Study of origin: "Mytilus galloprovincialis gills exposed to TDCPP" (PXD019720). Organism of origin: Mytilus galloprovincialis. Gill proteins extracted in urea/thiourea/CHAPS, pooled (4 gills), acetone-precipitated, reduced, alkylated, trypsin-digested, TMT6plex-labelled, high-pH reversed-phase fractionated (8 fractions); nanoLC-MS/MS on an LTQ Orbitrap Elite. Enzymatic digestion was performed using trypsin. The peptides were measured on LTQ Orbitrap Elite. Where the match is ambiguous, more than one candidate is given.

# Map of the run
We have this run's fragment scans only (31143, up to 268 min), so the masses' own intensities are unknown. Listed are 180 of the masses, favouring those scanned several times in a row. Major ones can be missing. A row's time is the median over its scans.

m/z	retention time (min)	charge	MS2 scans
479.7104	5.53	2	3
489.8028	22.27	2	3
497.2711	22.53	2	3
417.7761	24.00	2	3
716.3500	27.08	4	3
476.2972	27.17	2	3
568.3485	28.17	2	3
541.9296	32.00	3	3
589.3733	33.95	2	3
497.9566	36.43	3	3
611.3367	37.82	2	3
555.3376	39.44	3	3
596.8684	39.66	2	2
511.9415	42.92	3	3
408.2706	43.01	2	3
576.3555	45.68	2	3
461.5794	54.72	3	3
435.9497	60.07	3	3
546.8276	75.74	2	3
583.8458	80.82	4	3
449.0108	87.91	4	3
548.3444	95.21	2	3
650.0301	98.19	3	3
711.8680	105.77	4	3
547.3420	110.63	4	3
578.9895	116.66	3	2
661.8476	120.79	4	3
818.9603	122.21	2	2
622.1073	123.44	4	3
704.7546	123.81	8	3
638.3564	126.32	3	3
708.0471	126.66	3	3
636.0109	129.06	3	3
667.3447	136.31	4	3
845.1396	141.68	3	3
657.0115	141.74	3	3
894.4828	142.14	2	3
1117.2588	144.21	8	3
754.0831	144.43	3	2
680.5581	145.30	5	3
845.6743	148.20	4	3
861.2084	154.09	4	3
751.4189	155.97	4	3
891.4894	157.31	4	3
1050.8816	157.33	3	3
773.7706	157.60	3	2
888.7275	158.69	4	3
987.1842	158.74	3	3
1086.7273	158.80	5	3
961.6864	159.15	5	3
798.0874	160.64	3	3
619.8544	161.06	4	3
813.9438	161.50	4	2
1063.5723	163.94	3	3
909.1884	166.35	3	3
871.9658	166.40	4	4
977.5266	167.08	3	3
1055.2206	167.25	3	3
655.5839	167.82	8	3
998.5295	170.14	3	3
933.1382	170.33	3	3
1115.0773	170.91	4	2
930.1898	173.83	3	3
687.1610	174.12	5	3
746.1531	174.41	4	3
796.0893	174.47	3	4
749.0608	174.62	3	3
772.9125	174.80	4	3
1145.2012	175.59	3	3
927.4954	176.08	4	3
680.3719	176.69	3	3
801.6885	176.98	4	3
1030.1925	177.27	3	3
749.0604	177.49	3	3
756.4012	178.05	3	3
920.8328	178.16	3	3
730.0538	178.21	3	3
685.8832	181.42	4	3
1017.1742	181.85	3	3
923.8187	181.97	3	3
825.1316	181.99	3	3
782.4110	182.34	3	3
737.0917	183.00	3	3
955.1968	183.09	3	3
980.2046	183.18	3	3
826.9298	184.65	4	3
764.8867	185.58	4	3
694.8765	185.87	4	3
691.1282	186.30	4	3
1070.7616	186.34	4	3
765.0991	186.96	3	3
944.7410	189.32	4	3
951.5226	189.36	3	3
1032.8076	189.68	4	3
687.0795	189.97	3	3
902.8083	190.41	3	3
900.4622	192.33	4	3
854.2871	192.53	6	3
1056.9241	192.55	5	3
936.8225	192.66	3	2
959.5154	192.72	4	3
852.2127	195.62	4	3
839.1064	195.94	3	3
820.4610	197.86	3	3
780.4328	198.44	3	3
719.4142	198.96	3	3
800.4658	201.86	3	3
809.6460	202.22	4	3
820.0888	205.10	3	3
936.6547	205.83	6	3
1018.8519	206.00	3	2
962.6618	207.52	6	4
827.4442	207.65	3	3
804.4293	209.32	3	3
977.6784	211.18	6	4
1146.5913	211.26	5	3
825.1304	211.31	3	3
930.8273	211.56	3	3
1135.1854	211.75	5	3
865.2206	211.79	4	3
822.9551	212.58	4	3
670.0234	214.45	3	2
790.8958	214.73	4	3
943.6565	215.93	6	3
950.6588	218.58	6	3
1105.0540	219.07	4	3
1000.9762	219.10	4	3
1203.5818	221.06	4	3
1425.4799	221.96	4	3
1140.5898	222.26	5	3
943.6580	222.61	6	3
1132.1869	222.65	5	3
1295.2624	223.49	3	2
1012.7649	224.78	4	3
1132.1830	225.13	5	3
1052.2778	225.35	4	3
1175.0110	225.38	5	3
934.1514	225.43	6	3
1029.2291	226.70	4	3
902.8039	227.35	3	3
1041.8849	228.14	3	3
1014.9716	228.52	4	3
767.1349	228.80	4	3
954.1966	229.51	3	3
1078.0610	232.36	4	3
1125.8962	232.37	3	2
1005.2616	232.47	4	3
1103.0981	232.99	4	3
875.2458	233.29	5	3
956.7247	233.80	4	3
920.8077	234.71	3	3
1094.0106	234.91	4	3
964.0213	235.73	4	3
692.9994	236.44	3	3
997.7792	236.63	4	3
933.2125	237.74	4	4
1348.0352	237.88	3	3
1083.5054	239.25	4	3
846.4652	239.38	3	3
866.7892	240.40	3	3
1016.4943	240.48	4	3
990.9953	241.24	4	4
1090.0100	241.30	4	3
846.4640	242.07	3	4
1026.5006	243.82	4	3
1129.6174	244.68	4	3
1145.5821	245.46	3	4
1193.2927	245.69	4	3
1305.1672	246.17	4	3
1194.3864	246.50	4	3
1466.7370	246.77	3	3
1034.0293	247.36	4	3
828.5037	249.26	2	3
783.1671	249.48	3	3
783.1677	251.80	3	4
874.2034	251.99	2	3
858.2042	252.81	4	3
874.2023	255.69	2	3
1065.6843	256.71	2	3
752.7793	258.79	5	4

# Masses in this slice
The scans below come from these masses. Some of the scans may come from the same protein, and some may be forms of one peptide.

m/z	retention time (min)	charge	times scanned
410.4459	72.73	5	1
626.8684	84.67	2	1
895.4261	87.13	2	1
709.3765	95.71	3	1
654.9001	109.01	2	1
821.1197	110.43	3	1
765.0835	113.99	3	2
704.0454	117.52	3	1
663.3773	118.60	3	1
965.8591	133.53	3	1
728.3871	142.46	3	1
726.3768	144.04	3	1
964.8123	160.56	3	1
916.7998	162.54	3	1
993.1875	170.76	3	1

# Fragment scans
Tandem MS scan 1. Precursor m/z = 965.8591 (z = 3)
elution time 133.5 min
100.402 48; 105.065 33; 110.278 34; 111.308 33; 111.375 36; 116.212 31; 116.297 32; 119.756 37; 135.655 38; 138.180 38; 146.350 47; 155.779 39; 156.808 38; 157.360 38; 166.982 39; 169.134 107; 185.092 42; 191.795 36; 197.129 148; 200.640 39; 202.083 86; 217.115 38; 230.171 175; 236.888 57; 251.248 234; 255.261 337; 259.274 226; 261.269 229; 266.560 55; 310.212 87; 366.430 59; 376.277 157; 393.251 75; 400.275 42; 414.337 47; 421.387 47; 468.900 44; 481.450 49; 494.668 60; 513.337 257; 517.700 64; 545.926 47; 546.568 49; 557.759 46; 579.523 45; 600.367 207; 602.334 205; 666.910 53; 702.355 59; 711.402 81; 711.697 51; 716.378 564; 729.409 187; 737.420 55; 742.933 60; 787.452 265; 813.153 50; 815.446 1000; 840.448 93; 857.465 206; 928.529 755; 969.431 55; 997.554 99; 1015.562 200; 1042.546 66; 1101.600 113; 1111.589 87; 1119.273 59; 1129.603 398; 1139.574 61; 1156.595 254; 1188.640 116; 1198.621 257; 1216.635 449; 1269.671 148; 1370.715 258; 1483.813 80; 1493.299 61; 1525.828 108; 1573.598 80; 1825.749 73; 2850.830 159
Peak assignments:
376.277 → y1
513.337 → y2
600.367 → y3
729.409 → y4
857.465 → y5
1042.546 → y7
1156.595 → y8
1269.671 → y9
1370.715 → y10
1483.813 → y11
400.275 → b2
602.334 → b4
716.378 → b5
815.446 → b6
928.529 → b7
1015.562 → b8
1129.603 → b9
1216.635 → b10
1525.828 → b13
711.402 → y4-H2O
840.448 → y5-NH3
997.554 → b8-H2O
1111.589 → b9-H2O
1198.621 → b10-H2O
787.452 → a6
1188.640 → a10
169.134 → internal PV-CO
185.092 → internal SP
197.129 → internal PV
202.083 → internal SN
310.212 → internal PVL
230.171 → tag ion
Possible identities:
1. [TMT6plex]-LGSDNVISNSPVLTINNAQESHK[TMT6plex] (99%)
Source protein: Hemicentin (MGAL_10B052986, A0A8B6GHQ6)

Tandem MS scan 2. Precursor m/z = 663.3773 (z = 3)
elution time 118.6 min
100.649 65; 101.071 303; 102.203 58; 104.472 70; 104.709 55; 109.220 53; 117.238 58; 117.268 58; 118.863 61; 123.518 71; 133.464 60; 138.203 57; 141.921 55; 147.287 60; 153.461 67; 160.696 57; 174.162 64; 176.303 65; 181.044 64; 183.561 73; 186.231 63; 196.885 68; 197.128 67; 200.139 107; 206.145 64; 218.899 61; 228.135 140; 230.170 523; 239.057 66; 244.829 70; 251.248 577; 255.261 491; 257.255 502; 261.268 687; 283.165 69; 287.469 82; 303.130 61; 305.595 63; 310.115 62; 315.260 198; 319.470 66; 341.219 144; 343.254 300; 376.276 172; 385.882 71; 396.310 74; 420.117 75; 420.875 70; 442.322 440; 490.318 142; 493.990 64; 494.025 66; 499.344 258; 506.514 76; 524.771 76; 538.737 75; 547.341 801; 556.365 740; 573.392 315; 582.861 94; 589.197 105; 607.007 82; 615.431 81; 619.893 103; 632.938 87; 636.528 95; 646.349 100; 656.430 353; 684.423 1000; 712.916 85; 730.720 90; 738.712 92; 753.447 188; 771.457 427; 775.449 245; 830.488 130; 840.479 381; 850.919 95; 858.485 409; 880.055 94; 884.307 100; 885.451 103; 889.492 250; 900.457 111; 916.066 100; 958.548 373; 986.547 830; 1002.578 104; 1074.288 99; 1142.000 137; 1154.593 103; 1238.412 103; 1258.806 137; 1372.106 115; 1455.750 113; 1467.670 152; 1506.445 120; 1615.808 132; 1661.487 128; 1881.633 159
Peak assignments:
376.276 → y1
490.318 → y2
547.341 → y3
775.449 → y5
889.492 → y6
1002.578 → y7
343.254 → b1
442.322 → b2
499.344 → b3
556.365 → b4
684.423 → b5
771.457 → b6
858.485 → b7
986.547 → b8
753.447 → b6-H2O
840.479 → b7-H2O
315.260 → a1
656.430 → a5
830.488 → a7
958.548 → a8
303.130 → internal QSS
341.219 → internal LNL
101.071 → immonium Q
230.170 → tag ion
Possible identities:
1. [TMT6plex]-IVGGQSSQLNLN[Deamidated]GNK[TMT6plex] (98%)
Source protein: Hemicentin (MGAL_10B052986, A0A8B6GHQ6)

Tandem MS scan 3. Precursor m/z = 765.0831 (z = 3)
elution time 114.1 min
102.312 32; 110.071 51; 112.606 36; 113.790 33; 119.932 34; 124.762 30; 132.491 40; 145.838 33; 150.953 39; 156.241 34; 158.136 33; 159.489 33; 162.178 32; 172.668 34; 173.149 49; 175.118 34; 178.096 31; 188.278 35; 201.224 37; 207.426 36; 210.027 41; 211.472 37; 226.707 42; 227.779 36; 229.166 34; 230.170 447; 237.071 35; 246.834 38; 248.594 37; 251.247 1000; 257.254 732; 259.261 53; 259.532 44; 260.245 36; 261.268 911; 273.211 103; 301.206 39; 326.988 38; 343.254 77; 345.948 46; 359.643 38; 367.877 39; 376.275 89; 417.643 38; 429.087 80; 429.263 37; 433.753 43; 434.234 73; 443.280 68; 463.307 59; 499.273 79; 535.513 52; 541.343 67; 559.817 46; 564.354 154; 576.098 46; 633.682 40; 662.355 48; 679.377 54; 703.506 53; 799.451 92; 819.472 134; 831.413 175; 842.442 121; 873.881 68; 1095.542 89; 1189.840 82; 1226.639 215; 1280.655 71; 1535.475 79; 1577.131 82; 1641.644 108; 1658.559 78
Peak assignments:
376.275 → y1
463.307 → y2
564.354 → y3
679.377 → y4
842.442 → y5
1226.639 → y9
301.206 → b1
662.355 → y4-NH3
499.273 → b3-CH4SO
273.211 → a1
230.170 → tag ion
Possible identities:
1. [TMT6plex]-AM[Oxidation]DFK[TMT6plex]GEVVYDTSK[TMT6plex] (90%)
Source protein: GDP-L-fucose synthase (MGAL_10B027456, A0A8B6CCQ1)

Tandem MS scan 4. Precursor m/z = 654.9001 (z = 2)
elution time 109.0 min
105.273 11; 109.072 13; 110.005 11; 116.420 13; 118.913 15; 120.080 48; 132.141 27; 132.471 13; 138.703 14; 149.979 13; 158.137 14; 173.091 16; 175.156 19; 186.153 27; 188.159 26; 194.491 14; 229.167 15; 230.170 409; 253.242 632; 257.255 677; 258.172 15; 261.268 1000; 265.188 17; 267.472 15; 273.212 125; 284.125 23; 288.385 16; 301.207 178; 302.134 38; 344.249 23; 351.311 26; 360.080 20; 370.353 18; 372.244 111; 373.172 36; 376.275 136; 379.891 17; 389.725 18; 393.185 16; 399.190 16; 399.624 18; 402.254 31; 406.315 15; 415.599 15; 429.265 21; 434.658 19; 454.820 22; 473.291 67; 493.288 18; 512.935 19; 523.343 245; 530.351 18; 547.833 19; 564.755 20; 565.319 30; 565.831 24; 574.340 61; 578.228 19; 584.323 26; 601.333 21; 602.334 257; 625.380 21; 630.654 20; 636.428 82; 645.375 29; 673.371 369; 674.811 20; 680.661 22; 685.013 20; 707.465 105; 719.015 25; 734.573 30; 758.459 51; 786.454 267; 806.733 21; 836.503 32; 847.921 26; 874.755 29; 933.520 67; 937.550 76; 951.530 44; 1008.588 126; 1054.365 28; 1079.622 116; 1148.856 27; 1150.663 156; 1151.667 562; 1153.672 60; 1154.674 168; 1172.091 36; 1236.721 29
Peak assignments:
376.275 → y1
523.343 → y2
636.428 → y3
707.465 → y4
836.503 → y5
937.550 → y6
1008.588 → y7
301.207 → b1
372.244 → b2
473.291 → b3
602.334 → b4
673.371 → b5
786.454 → b6
933.520 → b7
584.323 → b4-H2O
273.212 → a1
344.249 → a2
574.340 → a4
645.375 → a5
758.459 → a6
284.125 → internal ATE-H2O
302.134 → internal ATE
373.172 → internal ATEA
120.080 → immonium F
230.170 → tag ion
Possible identities:
1. [TMT6plex]-AATEAIFK[TMT6plex] (99%)
Source protein: GDP-L-fucose synthase (MGAL_10B027456, A0A8B6CCQ1)

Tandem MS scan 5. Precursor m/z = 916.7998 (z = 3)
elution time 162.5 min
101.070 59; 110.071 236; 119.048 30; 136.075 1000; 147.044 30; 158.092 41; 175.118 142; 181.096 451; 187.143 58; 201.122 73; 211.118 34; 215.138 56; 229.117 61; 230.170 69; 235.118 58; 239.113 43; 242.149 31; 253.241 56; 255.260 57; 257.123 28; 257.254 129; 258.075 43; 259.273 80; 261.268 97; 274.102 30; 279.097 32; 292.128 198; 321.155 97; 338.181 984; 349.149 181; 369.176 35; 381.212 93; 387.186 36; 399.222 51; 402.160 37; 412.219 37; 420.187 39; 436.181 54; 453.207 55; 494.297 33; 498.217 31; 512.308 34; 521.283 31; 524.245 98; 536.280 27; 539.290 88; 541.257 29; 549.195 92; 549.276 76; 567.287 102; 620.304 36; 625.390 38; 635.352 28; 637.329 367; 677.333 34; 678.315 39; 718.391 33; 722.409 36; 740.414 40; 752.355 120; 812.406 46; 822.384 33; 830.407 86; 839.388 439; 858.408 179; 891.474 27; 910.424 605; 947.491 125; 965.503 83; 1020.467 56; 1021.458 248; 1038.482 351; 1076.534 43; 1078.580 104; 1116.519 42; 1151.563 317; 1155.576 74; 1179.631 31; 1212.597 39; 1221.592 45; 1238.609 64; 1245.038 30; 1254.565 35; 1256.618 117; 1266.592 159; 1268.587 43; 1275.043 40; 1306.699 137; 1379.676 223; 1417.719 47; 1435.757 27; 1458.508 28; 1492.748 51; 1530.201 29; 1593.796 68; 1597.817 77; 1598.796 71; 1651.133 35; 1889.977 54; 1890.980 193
Peak assignments:
175.118 → y1
338.181 → y2
453.207 → y3
524.245 → y4
637.329 → y5
752.355 → y6
839.388 → y7
910.424 → y8
1038.482 → y9
1151.563 → y10
1266.592 → y11
1379.676 → y12
1492.748 → y13
1593.796 → y14
1890.980 → y17
292.128 → b2
349.149 → b3
420.187 → b4
620.304 → b6
858.408 → b8
1155.576 → b11
1256.618 → b12
1597.817 → b15
158.092 → y1-NH3
436.181 → y3-NH3
1020.467 → y9-H2O
1021.458 → y9-NH3
567.287 → y10-H2O++
1238.609 → b12-H2O
321.155 → a3
830.407 → a8
187.143 → internal LT-CO
201.122 → internal TV
211.118 → internal TH-CO
215.138 → internal LT
229.117 → internal LD
235.118 → internal HP
239.113 → internal TH
242.149 → internal LQ
257.123 → internal QGA
274.102 → internal ASD
279.097 → internal DY
387.186 → internal ASDI
399.222 → internal PSLT
402.160 → internal QASD
512.308 → internal PSLTI
625.390 → internal PSLTIL
101.070 → immonium Q
110.071 → immonium H
136.075 → immonium Y
Possible identities:
1. YQGATVTHPSLTILDLQASDIADYR (99%)
Source protein: Hemicentin (MGAL_10B052986, A0A8B6GHQ6)

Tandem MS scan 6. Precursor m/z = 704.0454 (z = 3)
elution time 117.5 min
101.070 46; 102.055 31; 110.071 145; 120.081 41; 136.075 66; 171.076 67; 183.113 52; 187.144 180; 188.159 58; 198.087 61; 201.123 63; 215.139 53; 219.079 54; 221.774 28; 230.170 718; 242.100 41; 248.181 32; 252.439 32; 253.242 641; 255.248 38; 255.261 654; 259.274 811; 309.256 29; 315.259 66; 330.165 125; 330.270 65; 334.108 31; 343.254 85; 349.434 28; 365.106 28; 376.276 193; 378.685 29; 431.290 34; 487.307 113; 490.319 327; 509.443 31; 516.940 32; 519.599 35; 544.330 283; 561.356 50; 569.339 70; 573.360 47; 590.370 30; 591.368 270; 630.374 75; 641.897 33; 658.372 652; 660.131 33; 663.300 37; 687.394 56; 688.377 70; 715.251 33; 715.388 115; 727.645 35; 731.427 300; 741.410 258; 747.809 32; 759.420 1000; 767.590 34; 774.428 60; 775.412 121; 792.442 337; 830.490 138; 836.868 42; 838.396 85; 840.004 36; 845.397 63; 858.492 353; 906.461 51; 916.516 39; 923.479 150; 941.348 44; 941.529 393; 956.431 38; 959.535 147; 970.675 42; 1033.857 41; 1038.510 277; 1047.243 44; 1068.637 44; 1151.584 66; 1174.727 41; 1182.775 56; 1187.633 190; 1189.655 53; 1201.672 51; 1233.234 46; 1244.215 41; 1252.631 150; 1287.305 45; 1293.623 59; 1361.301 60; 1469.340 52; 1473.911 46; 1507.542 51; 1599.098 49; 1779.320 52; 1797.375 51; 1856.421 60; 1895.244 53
Peak assignments:
376.276 → y1
490.319 → y2
591.368 → y3
792.442 → y5
923.479 → y6
1038.510 → y7
1151.584 → y8
1252.631 → y9
343.254 → b1
487.307 → b3
544.330 → b4
658.372 → b5
759.420 → b6
858.492 → b7
959.535 → b8
573.360 → y3-H2O
687.394 → y4-H2O
688.377 → y4-NH3
774.428 → y5-H2O
775.412 → y5-NH3
906.461 → y6-NH3
741.410 → b6-H2O
941.529 → b8-H2O
315.259 → a1
630.374 → a5
731.427 → a6
830.490 → a7
183.113 → internal TV-H2O
187.144 → internal TI-CO
201.123 → internal TV
215.139 → internal TI
219.079 → internal MS
330.165 → internal TID
334.108 → internal DMS
230.170 → tag ion
Possible identities:
1. [TMT6plex]-ISGGNTVTIDMSNTNK[TMT6plex] (99%)
Source protein: Hemicentin (MGAL_10B052986, A0A8B6GHQ6)

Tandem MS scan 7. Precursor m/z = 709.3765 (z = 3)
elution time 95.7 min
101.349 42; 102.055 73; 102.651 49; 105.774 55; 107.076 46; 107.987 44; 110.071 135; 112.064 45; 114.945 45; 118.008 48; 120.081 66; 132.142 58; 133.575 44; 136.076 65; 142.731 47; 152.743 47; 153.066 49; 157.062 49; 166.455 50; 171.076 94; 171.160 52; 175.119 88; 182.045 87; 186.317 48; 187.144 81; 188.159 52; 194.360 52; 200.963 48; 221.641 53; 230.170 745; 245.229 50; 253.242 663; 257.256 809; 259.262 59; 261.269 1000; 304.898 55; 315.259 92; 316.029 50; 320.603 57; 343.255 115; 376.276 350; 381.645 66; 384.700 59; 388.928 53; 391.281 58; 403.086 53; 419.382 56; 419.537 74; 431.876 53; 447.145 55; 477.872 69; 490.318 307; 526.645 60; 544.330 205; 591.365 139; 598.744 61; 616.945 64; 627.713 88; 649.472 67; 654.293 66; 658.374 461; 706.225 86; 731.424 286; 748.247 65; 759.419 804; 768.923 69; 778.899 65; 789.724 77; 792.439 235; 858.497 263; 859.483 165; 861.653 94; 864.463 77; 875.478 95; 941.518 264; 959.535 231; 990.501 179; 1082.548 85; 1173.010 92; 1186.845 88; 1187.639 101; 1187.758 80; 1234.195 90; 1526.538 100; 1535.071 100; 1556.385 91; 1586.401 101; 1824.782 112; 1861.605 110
Relative to scan 6, this peptide measures about 15.99 Da heavier. Shared peaks include scan 6's b5, b6, b7, b8, y1, y2, y3 and y5.
Peak assignments:
376.276 → y1
490.318 → y2
591.365 → y3
792.439 → y5
343.255 → b1
544.330 → b4
658.374 → b5
759.419 → b6
858.497 → b7
959.535 → b8
1187.639 → b10
875.478 → y6-CH4SO
990.501 → y7-CH4SO
941.518 → b8-H2O
315.259 → a1
731.424 → a6
230.170 → tag ion
Possible identities:
1. [TMT6plex]-ISGGNTVTIDM[Oxidation]SNTNK[TMT6plex] (99%)
Source protein: Hemicentin (MGAL_10B052986, A0A8B6GHQ6)

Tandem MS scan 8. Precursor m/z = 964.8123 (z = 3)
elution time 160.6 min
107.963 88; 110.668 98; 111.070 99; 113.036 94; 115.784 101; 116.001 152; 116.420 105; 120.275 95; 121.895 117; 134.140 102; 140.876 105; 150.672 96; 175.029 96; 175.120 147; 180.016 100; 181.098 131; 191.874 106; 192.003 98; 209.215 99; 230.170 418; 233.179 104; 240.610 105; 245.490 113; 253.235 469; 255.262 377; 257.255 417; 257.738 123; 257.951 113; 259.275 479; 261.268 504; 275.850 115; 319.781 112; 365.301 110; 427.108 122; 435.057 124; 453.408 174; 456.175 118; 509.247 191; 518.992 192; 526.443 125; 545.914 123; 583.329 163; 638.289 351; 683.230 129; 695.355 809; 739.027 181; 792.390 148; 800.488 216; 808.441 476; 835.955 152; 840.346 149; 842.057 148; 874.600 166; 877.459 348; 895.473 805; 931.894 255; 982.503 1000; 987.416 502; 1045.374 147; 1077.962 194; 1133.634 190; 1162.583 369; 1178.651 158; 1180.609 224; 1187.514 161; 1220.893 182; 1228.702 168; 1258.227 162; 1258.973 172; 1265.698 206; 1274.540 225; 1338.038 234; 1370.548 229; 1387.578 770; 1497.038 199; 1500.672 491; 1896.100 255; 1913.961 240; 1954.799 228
Peak assignments:
175.120 → y1
509.247 → y4
638.289 → y5
840.346 → y7
987.416 → y8
1387.578 → y12
1500.672 → y13
695.355 → b5
808.441 → b6
895.473 → b7
982.503 → b8
1180.609 → b10
877.459 → b7-H2O
230.170 → tag ion
Possible identities:
1. [TMT6plex]-YSGGTLSSPTLVINSAQFSDEGNYR (99%)
Source protein: Hemicentin (MGAL_10B052986, A0A8B6GHQ6)

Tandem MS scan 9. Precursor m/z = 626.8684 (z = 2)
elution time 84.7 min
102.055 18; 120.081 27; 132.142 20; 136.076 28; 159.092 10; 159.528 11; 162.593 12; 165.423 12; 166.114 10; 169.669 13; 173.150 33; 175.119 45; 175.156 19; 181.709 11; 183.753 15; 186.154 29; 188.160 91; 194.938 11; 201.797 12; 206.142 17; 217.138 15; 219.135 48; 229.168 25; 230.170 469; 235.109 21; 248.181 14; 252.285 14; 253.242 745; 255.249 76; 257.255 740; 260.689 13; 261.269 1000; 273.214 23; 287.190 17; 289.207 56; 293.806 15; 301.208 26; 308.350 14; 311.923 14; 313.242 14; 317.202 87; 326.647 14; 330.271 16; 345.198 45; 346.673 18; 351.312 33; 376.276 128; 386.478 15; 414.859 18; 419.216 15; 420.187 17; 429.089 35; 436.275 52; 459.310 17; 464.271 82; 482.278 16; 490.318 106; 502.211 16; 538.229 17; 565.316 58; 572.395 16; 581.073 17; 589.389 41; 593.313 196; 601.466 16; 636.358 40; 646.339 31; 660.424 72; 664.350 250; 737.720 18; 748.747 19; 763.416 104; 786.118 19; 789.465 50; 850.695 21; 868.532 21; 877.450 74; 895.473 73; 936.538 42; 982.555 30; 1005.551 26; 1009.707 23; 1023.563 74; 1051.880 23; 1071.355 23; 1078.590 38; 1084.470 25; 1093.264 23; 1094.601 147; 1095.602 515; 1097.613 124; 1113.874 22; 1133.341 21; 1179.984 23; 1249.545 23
Peak assignments:
376.276 → y1
490.318 → y2
589.389 → y3
660.424 → y4
789.465 → y5
936.538 → y6
317.202 → b1
464.271 → b2
593.313 → b3
664.350 → b4
763.416 → b5
646.339 → b4-H2O
289.207 → a1
436.275 → a2
565.316 → a3
636.358 → a4
102.055 → immonium E
120.081 → immonium F
230.170 → tag ion
Possible identities:
1. [TMT6plex]-SFEAVNK[TMT6plex] (99%)
Source protein: DnaJ homolog subfamily C member 8 (MGAL_10B017801, A0A8B6E415)

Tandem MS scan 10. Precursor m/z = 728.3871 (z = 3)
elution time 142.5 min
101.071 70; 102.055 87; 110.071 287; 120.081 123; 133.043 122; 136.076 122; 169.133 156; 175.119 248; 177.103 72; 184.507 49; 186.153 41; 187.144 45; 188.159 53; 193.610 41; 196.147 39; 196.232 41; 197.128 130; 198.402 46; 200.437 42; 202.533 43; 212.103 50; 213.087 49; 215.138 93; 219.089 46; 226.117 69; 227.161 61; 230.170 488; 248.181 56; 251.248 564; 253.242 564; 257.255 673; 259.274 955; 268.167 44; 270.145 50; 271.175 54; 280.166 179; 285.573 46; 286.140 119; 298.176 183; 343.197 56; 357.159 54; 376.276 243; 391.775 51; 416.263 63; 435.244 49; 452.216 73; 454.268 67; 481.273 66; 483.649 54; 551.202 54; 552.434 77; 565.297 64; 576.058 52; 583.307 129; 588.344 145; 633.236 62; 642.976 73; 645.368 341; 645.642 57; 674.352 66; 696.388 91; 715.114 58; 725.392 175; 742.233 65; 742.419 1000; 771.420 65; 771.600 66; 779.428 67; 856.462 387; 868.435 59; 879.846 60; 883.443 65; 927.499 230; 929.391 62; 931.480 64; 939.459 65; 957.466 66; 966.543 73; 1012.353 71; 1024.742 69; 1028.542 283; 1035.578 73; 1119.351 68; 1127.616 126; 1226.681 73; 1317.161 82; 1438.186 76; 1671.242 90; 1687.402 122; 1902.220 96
Peak assignments:
175.119 → y1
416.263 → y3
588.344 → y5
645.368 → y6
742.419 → y7
856.462 → y8
927.499 → y9
1028.542 → y10
1127.616 → y11
1226.681 → y12
286.140 → b3
583.307 → b6
696.388 → b7
957.466 → b9
271.175 → y2-NH3
725.392 → y7-NH3
565.297 → b6-H2O
779.428 → b8-H2O
939.459 → b9-H2O
226.117 → internal PGA
280.166 → internal PVT-H2O
298.176 → internal PVT
343.197 → internal TQI
101.071 → immonium Q
133.043 → immonium C(cam)
Possible identities:
1. LGDPVTITC[Carbamidomethyl]VVTANPGATQIR (99%)
Source protein: Hemicentin (MGAL_10B052986, A0A8B6GHQ6)

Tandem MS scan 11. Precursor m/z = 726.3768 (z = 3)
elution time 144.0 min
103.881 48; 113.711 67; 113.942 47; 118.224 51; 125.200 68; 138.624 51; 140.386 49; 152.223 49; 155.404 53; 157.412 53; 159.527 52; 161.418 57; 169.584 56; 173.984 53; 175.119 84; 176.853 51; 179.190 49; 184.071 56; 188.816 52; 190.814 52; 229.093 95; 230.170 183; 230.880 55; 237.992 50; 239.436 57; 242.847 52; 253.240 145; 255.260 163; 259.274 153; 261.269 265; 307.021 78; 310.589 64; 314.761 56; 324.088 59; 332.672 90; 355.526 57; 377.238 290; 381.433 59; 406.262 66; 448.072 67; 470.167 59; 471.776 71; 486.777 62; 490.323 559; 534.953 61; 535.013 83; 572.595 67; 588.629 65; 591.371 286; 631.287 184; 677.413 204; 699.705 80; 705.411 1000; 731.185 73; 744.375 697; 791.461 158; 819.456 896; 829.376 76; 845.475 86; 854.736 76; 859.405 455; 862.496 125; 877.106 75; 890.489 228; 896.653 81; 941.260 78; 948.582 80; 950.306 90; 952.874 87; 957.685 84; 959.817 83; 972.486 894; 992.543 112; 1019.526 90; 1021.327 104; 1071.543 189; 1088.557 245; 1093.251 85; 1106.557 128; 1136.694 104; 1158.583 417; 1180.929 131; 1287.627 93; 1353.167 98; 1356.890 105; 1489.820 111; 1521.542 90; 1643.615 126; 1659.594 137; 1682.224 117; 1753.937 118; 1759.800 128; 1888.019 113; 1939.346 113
Peak assignments:
175.119 → y1
631.287 → y5
744.375 → y6
859.405 → y7
972.486 → y8
1071.543 → y9
1158.583 → y10
1287.627 → y11
377.238 → b1
490.323 → b2
591.371 → b3
705.411 → b4
819.456 → b5
890.489 → b6
1019.526 → b7
1106.557 → b8
1088.557 → b8-H2O
677.413 → a4
791.461 → a5
862.496 → a6
229.093 → internal NN
230.170 → tag ion
Possible identities:
1. [TMT6plex]-FITNNAESVIDINNNNR (99%)
Source protein: Hemicentin (MGAL_10B052986, A0A8B6GHQ6)

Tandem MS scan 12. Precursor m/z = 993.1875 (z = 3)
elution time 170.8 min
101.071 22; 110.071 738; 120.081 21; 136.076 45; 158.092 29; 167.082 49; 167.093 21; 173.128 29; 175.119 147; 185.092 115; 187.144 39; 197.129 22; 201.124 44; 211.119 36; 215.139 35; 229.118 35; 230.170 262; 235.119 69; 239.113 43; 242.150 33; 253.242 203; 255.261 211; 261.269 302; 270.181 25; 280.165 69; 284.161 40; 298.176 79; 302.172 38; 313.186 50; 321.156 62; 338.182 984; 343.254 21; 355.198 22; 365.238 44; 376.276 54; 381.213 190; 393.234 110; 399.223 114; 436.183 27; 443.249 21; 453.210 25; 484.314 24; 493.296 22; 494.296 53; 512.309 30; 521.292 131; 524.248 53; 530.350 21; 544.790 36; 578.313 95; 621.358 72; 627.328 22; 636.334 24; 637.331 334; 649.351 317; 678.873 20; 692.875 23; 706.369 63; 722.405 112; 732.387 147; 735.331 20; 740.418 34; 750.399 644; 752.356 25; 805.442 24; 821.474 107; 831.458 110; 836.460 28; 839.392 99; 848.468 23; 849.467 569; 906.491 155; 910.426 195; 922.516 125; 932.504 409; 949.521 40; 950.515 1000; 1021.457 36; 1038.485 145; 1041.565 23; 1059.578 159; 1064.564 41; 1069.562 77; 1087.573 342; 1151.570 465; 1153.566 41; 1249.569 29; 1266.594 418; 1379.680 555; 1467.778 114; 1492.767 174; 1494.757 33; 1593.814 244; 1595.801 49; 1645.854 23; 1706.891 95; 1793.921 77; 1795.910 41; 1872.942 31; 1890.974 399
Against scan 5, this peptide measures about 229.16 Da heavier. Shared peaks include scan 5's y8, y9, y10, y11, y12, y13, y14 and y17. Moved by the same mass: that scan's b2 to 521.292, b3 to 578.313, b4 to 649.351, b6 to 849.467, b8 to 1087.573.
Peak assignments:
175.119 → y1
338.182 → y2
453.210 → y3
524.248 → y4
637.331 → y5
752.356 → y6
839.392 → y7
910.426 → y8
1038.485 → y9
1151.570 → y10
1266.594 → y11
1379.680 → y12
1492.767 → y13
1593.814 → y14
1706.891 → y15
1793.921 → y16
1890.974 → y17
393.234 → b1
521.292 → b2
578.313 → b3
649.351 → b4
750.399 → b5
849.467 → b6
950.515 → b7
1087.573 → b8
636.334 → b10++
692.875 → b11++
158.092 → y1-NH3
321.156 → y2-NH3
436.183 → y3-NH3
735.331 → y6-NH3
1021.457 → y9-NH3
1249.569 → y11-NH3
732.387 → b5-H2O
831.458 → b6-H2O
932.504 → b7-H2O
1069.562 → b8-H2O
627.328 → b10-H2O++
1467.778 → b12-H2O
365.238 → a1
493.296 → a2
621.358 → a4
722.405 → a5
821.474 → a6
922.516 → a7
1059.578 → a8
167.082 → internal PS-H2O
173.128 → internal TV-CO
185.092 → internal PS
187.144 → internal LT-CO
197.129 → internal LT-H2O
201.124 → internal TV
211.119 → internal TH-CO
215.139 → internal LT
229.118 → internal LD
235.119 → internal HP
239.113 → internal TH
242.150 → internal LQ
280.165 → internal PSL-H2O
284.161 → internal TVT-H2O
298.176 → internal PSL
302.172 → internal TVT
313.186 → internal LQA
399.223 → internal PSLT
443.249 → internal TILD
512.309 → internal PSLTI
101.071 → immonium Q
110.071 → immonium H
136.076 → immonium Y
230.170 → tag ion
Possible identities:
1. [TMT6plex]-YQGATVTHPSLTILDLQASDIADYR (99%)
Source protein: Hemicentin (MGAL_10B052986, A0A8B6GHQ6)

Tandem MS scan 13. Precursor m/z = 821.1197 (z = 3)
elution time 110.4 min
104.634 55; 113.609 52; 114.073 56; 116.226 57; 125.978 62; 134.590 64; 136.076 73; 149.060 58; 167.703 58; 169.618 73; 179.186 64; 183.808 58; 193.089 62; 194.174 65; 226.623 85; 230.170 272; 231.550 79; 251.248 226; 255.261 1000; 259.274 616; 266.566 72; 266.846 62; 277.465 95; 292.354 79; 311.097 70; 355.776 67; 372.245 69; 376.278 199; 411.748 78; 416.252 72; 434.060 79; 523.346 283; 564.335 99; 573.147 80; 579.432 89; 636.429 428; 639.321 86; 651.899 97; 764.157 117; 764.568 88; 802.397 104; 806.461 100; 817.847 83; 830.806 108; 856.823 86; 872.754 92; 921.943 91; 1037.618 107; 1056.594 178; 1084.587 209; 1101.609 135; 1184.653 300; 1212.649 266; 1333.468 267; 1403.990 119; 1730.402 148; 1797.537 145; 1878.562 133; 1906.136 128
Peak assignments:
376.278 → y1
523.346 → y2
636.429 → y3
1037.618 → y7
1084.587 → b8
1212.649 → b9
1056.594 → a8
1184.653 → a9
230.170 → tag ion
Possible identities:
1. [TMT6plex]-IRDNPSTAQPDSNTVIFK[TMT6plex] (90%)
Source protein: Uncharacterized protein (MGAL_10B016072, A0A8B6FQ26)

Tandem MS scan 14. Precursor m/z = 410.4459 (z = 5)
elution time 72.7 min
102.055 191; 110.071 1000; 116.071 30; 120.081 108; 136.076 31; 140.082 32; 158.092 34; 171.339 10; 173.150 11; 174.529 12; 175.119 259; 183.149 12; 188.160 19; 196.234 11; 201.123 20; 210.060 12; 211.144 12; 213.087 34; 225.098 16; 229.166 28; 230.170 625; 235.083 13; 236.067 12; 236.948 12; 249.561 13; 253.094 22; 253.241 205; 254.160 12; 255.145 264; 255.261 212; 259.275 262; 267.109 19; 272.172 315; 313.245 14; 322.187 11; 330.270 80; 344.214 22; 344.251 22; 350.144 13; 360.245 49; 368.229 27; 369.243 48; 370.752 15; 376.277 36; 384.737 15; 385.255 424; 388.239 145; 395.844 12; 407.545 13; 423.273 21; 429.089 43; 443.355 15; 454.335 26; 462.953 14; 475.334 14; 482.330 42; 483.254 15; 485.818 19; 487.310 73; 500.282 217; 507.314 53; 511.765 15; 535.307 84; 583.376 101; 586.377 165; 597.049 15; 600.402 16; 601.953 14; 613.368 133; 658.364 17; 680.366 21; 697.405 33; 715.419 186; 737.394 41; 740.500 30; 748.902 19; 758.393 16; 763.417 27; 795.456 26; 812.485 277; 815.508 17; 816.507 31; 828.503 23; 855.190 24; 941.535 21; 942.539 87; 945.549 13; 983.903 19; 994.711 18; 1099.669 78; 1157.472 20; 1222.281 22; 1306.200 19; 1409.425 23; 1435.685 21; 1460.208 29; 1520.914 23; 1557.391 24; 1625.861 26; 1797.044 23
Peak assignments:
175.119 → y1
272.172 → y2
385.255 → y3
500.282 → y4
613.368 → y5
485.818 → y6++
1099.669 → y7
600.402 → b3
812.485 → b5
158.092 → y1-NH3
254.160 → y2-H2O
255.145 → y2-NH3
368.229 → y3-NH3
483.254 → y4-NH3
482.330 → b2-NH3
583.376 → b3-NH3
795.456 → b5-NH3
183.149 → internal IP-CO
211.144 → internal IP
213.087 → internal PD
225.098 → internal DH-CO
253.094 → internal DH
267.109 → internal HE
350.144 → internal PDH
487.310 → internal EK[TMT6plex]
586.377 → internal K[TMT6plex]LD
715.419 → internal EK[TMT6plex]LD
102.055 → immonium E
110.071 → immonium H
230.170 → tag ion
Possible identities:
1. [TMT6plex]-RITPDHEK[TMT6plex]LDIPR (99%)
Source protein: Hemicentin (MGAL_10B052986, A0A8B6GHQ6)

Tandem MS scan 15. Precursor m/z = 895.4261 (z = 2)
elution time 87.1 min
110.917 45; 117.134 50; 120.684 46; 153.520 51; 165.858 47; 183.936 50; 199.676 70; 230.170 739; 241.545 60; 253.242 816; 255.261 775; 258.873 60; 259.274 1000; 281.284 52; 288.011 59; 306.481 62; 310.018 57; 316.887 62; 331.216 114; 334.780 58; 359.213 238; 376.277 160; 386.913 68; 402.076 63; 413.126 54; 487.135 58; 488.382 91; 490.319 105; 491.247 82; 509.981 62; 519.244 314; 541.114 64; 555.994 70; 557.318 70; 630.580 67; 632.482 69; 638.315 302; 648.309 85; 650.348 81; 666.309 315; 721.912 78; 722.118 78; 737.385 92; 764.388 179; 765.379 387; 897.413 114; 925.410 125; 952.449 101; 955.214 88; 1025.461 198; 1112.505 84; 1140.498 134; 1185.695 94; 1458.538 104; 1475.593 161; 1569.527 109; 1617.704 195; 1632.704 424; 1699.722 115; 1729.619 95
Peak assignments:
376.277 → y1
490.319 → y2
650.348 → y3
764.388 → y4
1025.461 → y6
359.213 → b1
519.244 → b2
666.309 → b3
765.379 → b4
925.410 → b5
1140.498 → b7
648.309 → b3-H2O
331.216 → a1
491.247 → a2
638.315 → a3
737.385 → a4
897.413 → a5
1112.505 → a7
230.170 → tag ion
Possible identities:
1. [TMT6plex]-EC[Carbamidomethyl]FVC[Carbamidomethyl]TNC[Carbamidomethyl]NK[TMT6plex] (99%)
Source protein: Uncharacterized protein (MGAL_10B031643, A0A8B6FV73)

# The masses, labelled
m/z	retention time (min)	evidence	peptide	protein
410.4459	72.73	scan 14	[TMT6plex]-RITPDHEK[TMT6plex]LDIPR	Hemicentin (A0A8B6GHQ6)
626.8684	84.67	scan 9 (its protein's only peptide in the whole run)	[TMT6plex]-SFEAVNK[TMT6plex]	DnaJ homolog subfamily C member 8 (A0A8B6E415) (rests on one peptide)
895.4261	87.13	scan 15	[TMT6plex]-EC[Carbamidomethyl]FVC[Carbamidomethyl]TNC[Carbamidomethyl]NK[TMT6plex]	Uncharacterized protein (A0A8B6FV73)
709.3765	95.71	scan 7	[TMT6plex]-ISGGNTVTIDM[Oxidation]SNTNK[TMT6plex]	Hemicentin (A0A8B6GHQ6)
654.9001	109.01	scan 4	[TMT6plex]-AATEAIFK[TMT6plex]	GDP-L-fucose synthase (A0A8B6CCQ1)
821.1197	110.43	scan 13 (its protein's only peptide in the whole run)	[TMT6plex]-IRDNPSTAQPDSNTVIFK[TMT6plex]	Uncharacterized protein (A0A8B6FQ26) (rests on one peptide)
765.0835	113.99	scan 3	[TMT6plex]-AM[Oxidation]DFK[TMT6plex]GEVVYDTSK[TMT6plex]	GDP-L-fucose synthase (A0A8B6CCQ1)
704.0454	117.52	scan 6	[TMT6plex]-ISGGNTVTIDMSNTNK[TMT6plex]	Hemicentin (A0A8B6GHQ6)
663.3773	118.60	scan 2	[TMT6plex]-IVGGQSSQLNLN[Deamidated]GNK[TMT6plex]	Hemicentin (A0A8B6GHQ6)
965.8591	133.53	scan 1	[TMT6plex]-LGSDNVISNSPVLTINNAQESHK[TMT6plex]	Hemicentin (A0A8B6GHQ6)
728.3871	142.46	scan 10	LGDPVTITC[Carbamidomethyl]VVTANPGATQIR	Hemicentin (A0A8B6GHQ6)
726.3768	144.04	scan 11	[TMT6plex]-FITNNAESVIDINNNNR	Hemicentin (A0A8B6GHQ6)
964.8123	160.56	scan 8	[TMT6plex]-YSGGTLSSPTLVINSAQFSDEGNYR	Hemicentin (A0A8B6GHQ6)
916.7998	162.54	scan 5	YQGATVTHPSLTILDLQASDIADYR	Hemicentin (A0A8B6GHQ6)
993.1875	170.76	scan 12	[TMT6plex]-YQGATVTHPSLTILDLQASDIADYR	Hemicentin (A0A8B6GHQ6)

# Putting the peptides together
- Scans 1, 2, 5, 6, 7, 8, 10, 11, 12 and 14: 8 peptides of Hemicentin (MGAL_10B052986, A0A8B6GHQ6). These scans cover residues 1223-1247, 3237-3252, 3415-3435, 3438-3454, 3540-3562, 3625-3664 and 3919-3931 of its 4073 residues.
- Scans 3 and 4: 2 peptides of GDP-L-fucose synthase (MGAL_10B027456, A0A8B6CCQ1). These scans cover residues 49-56 and 259-272 of its 318 residues.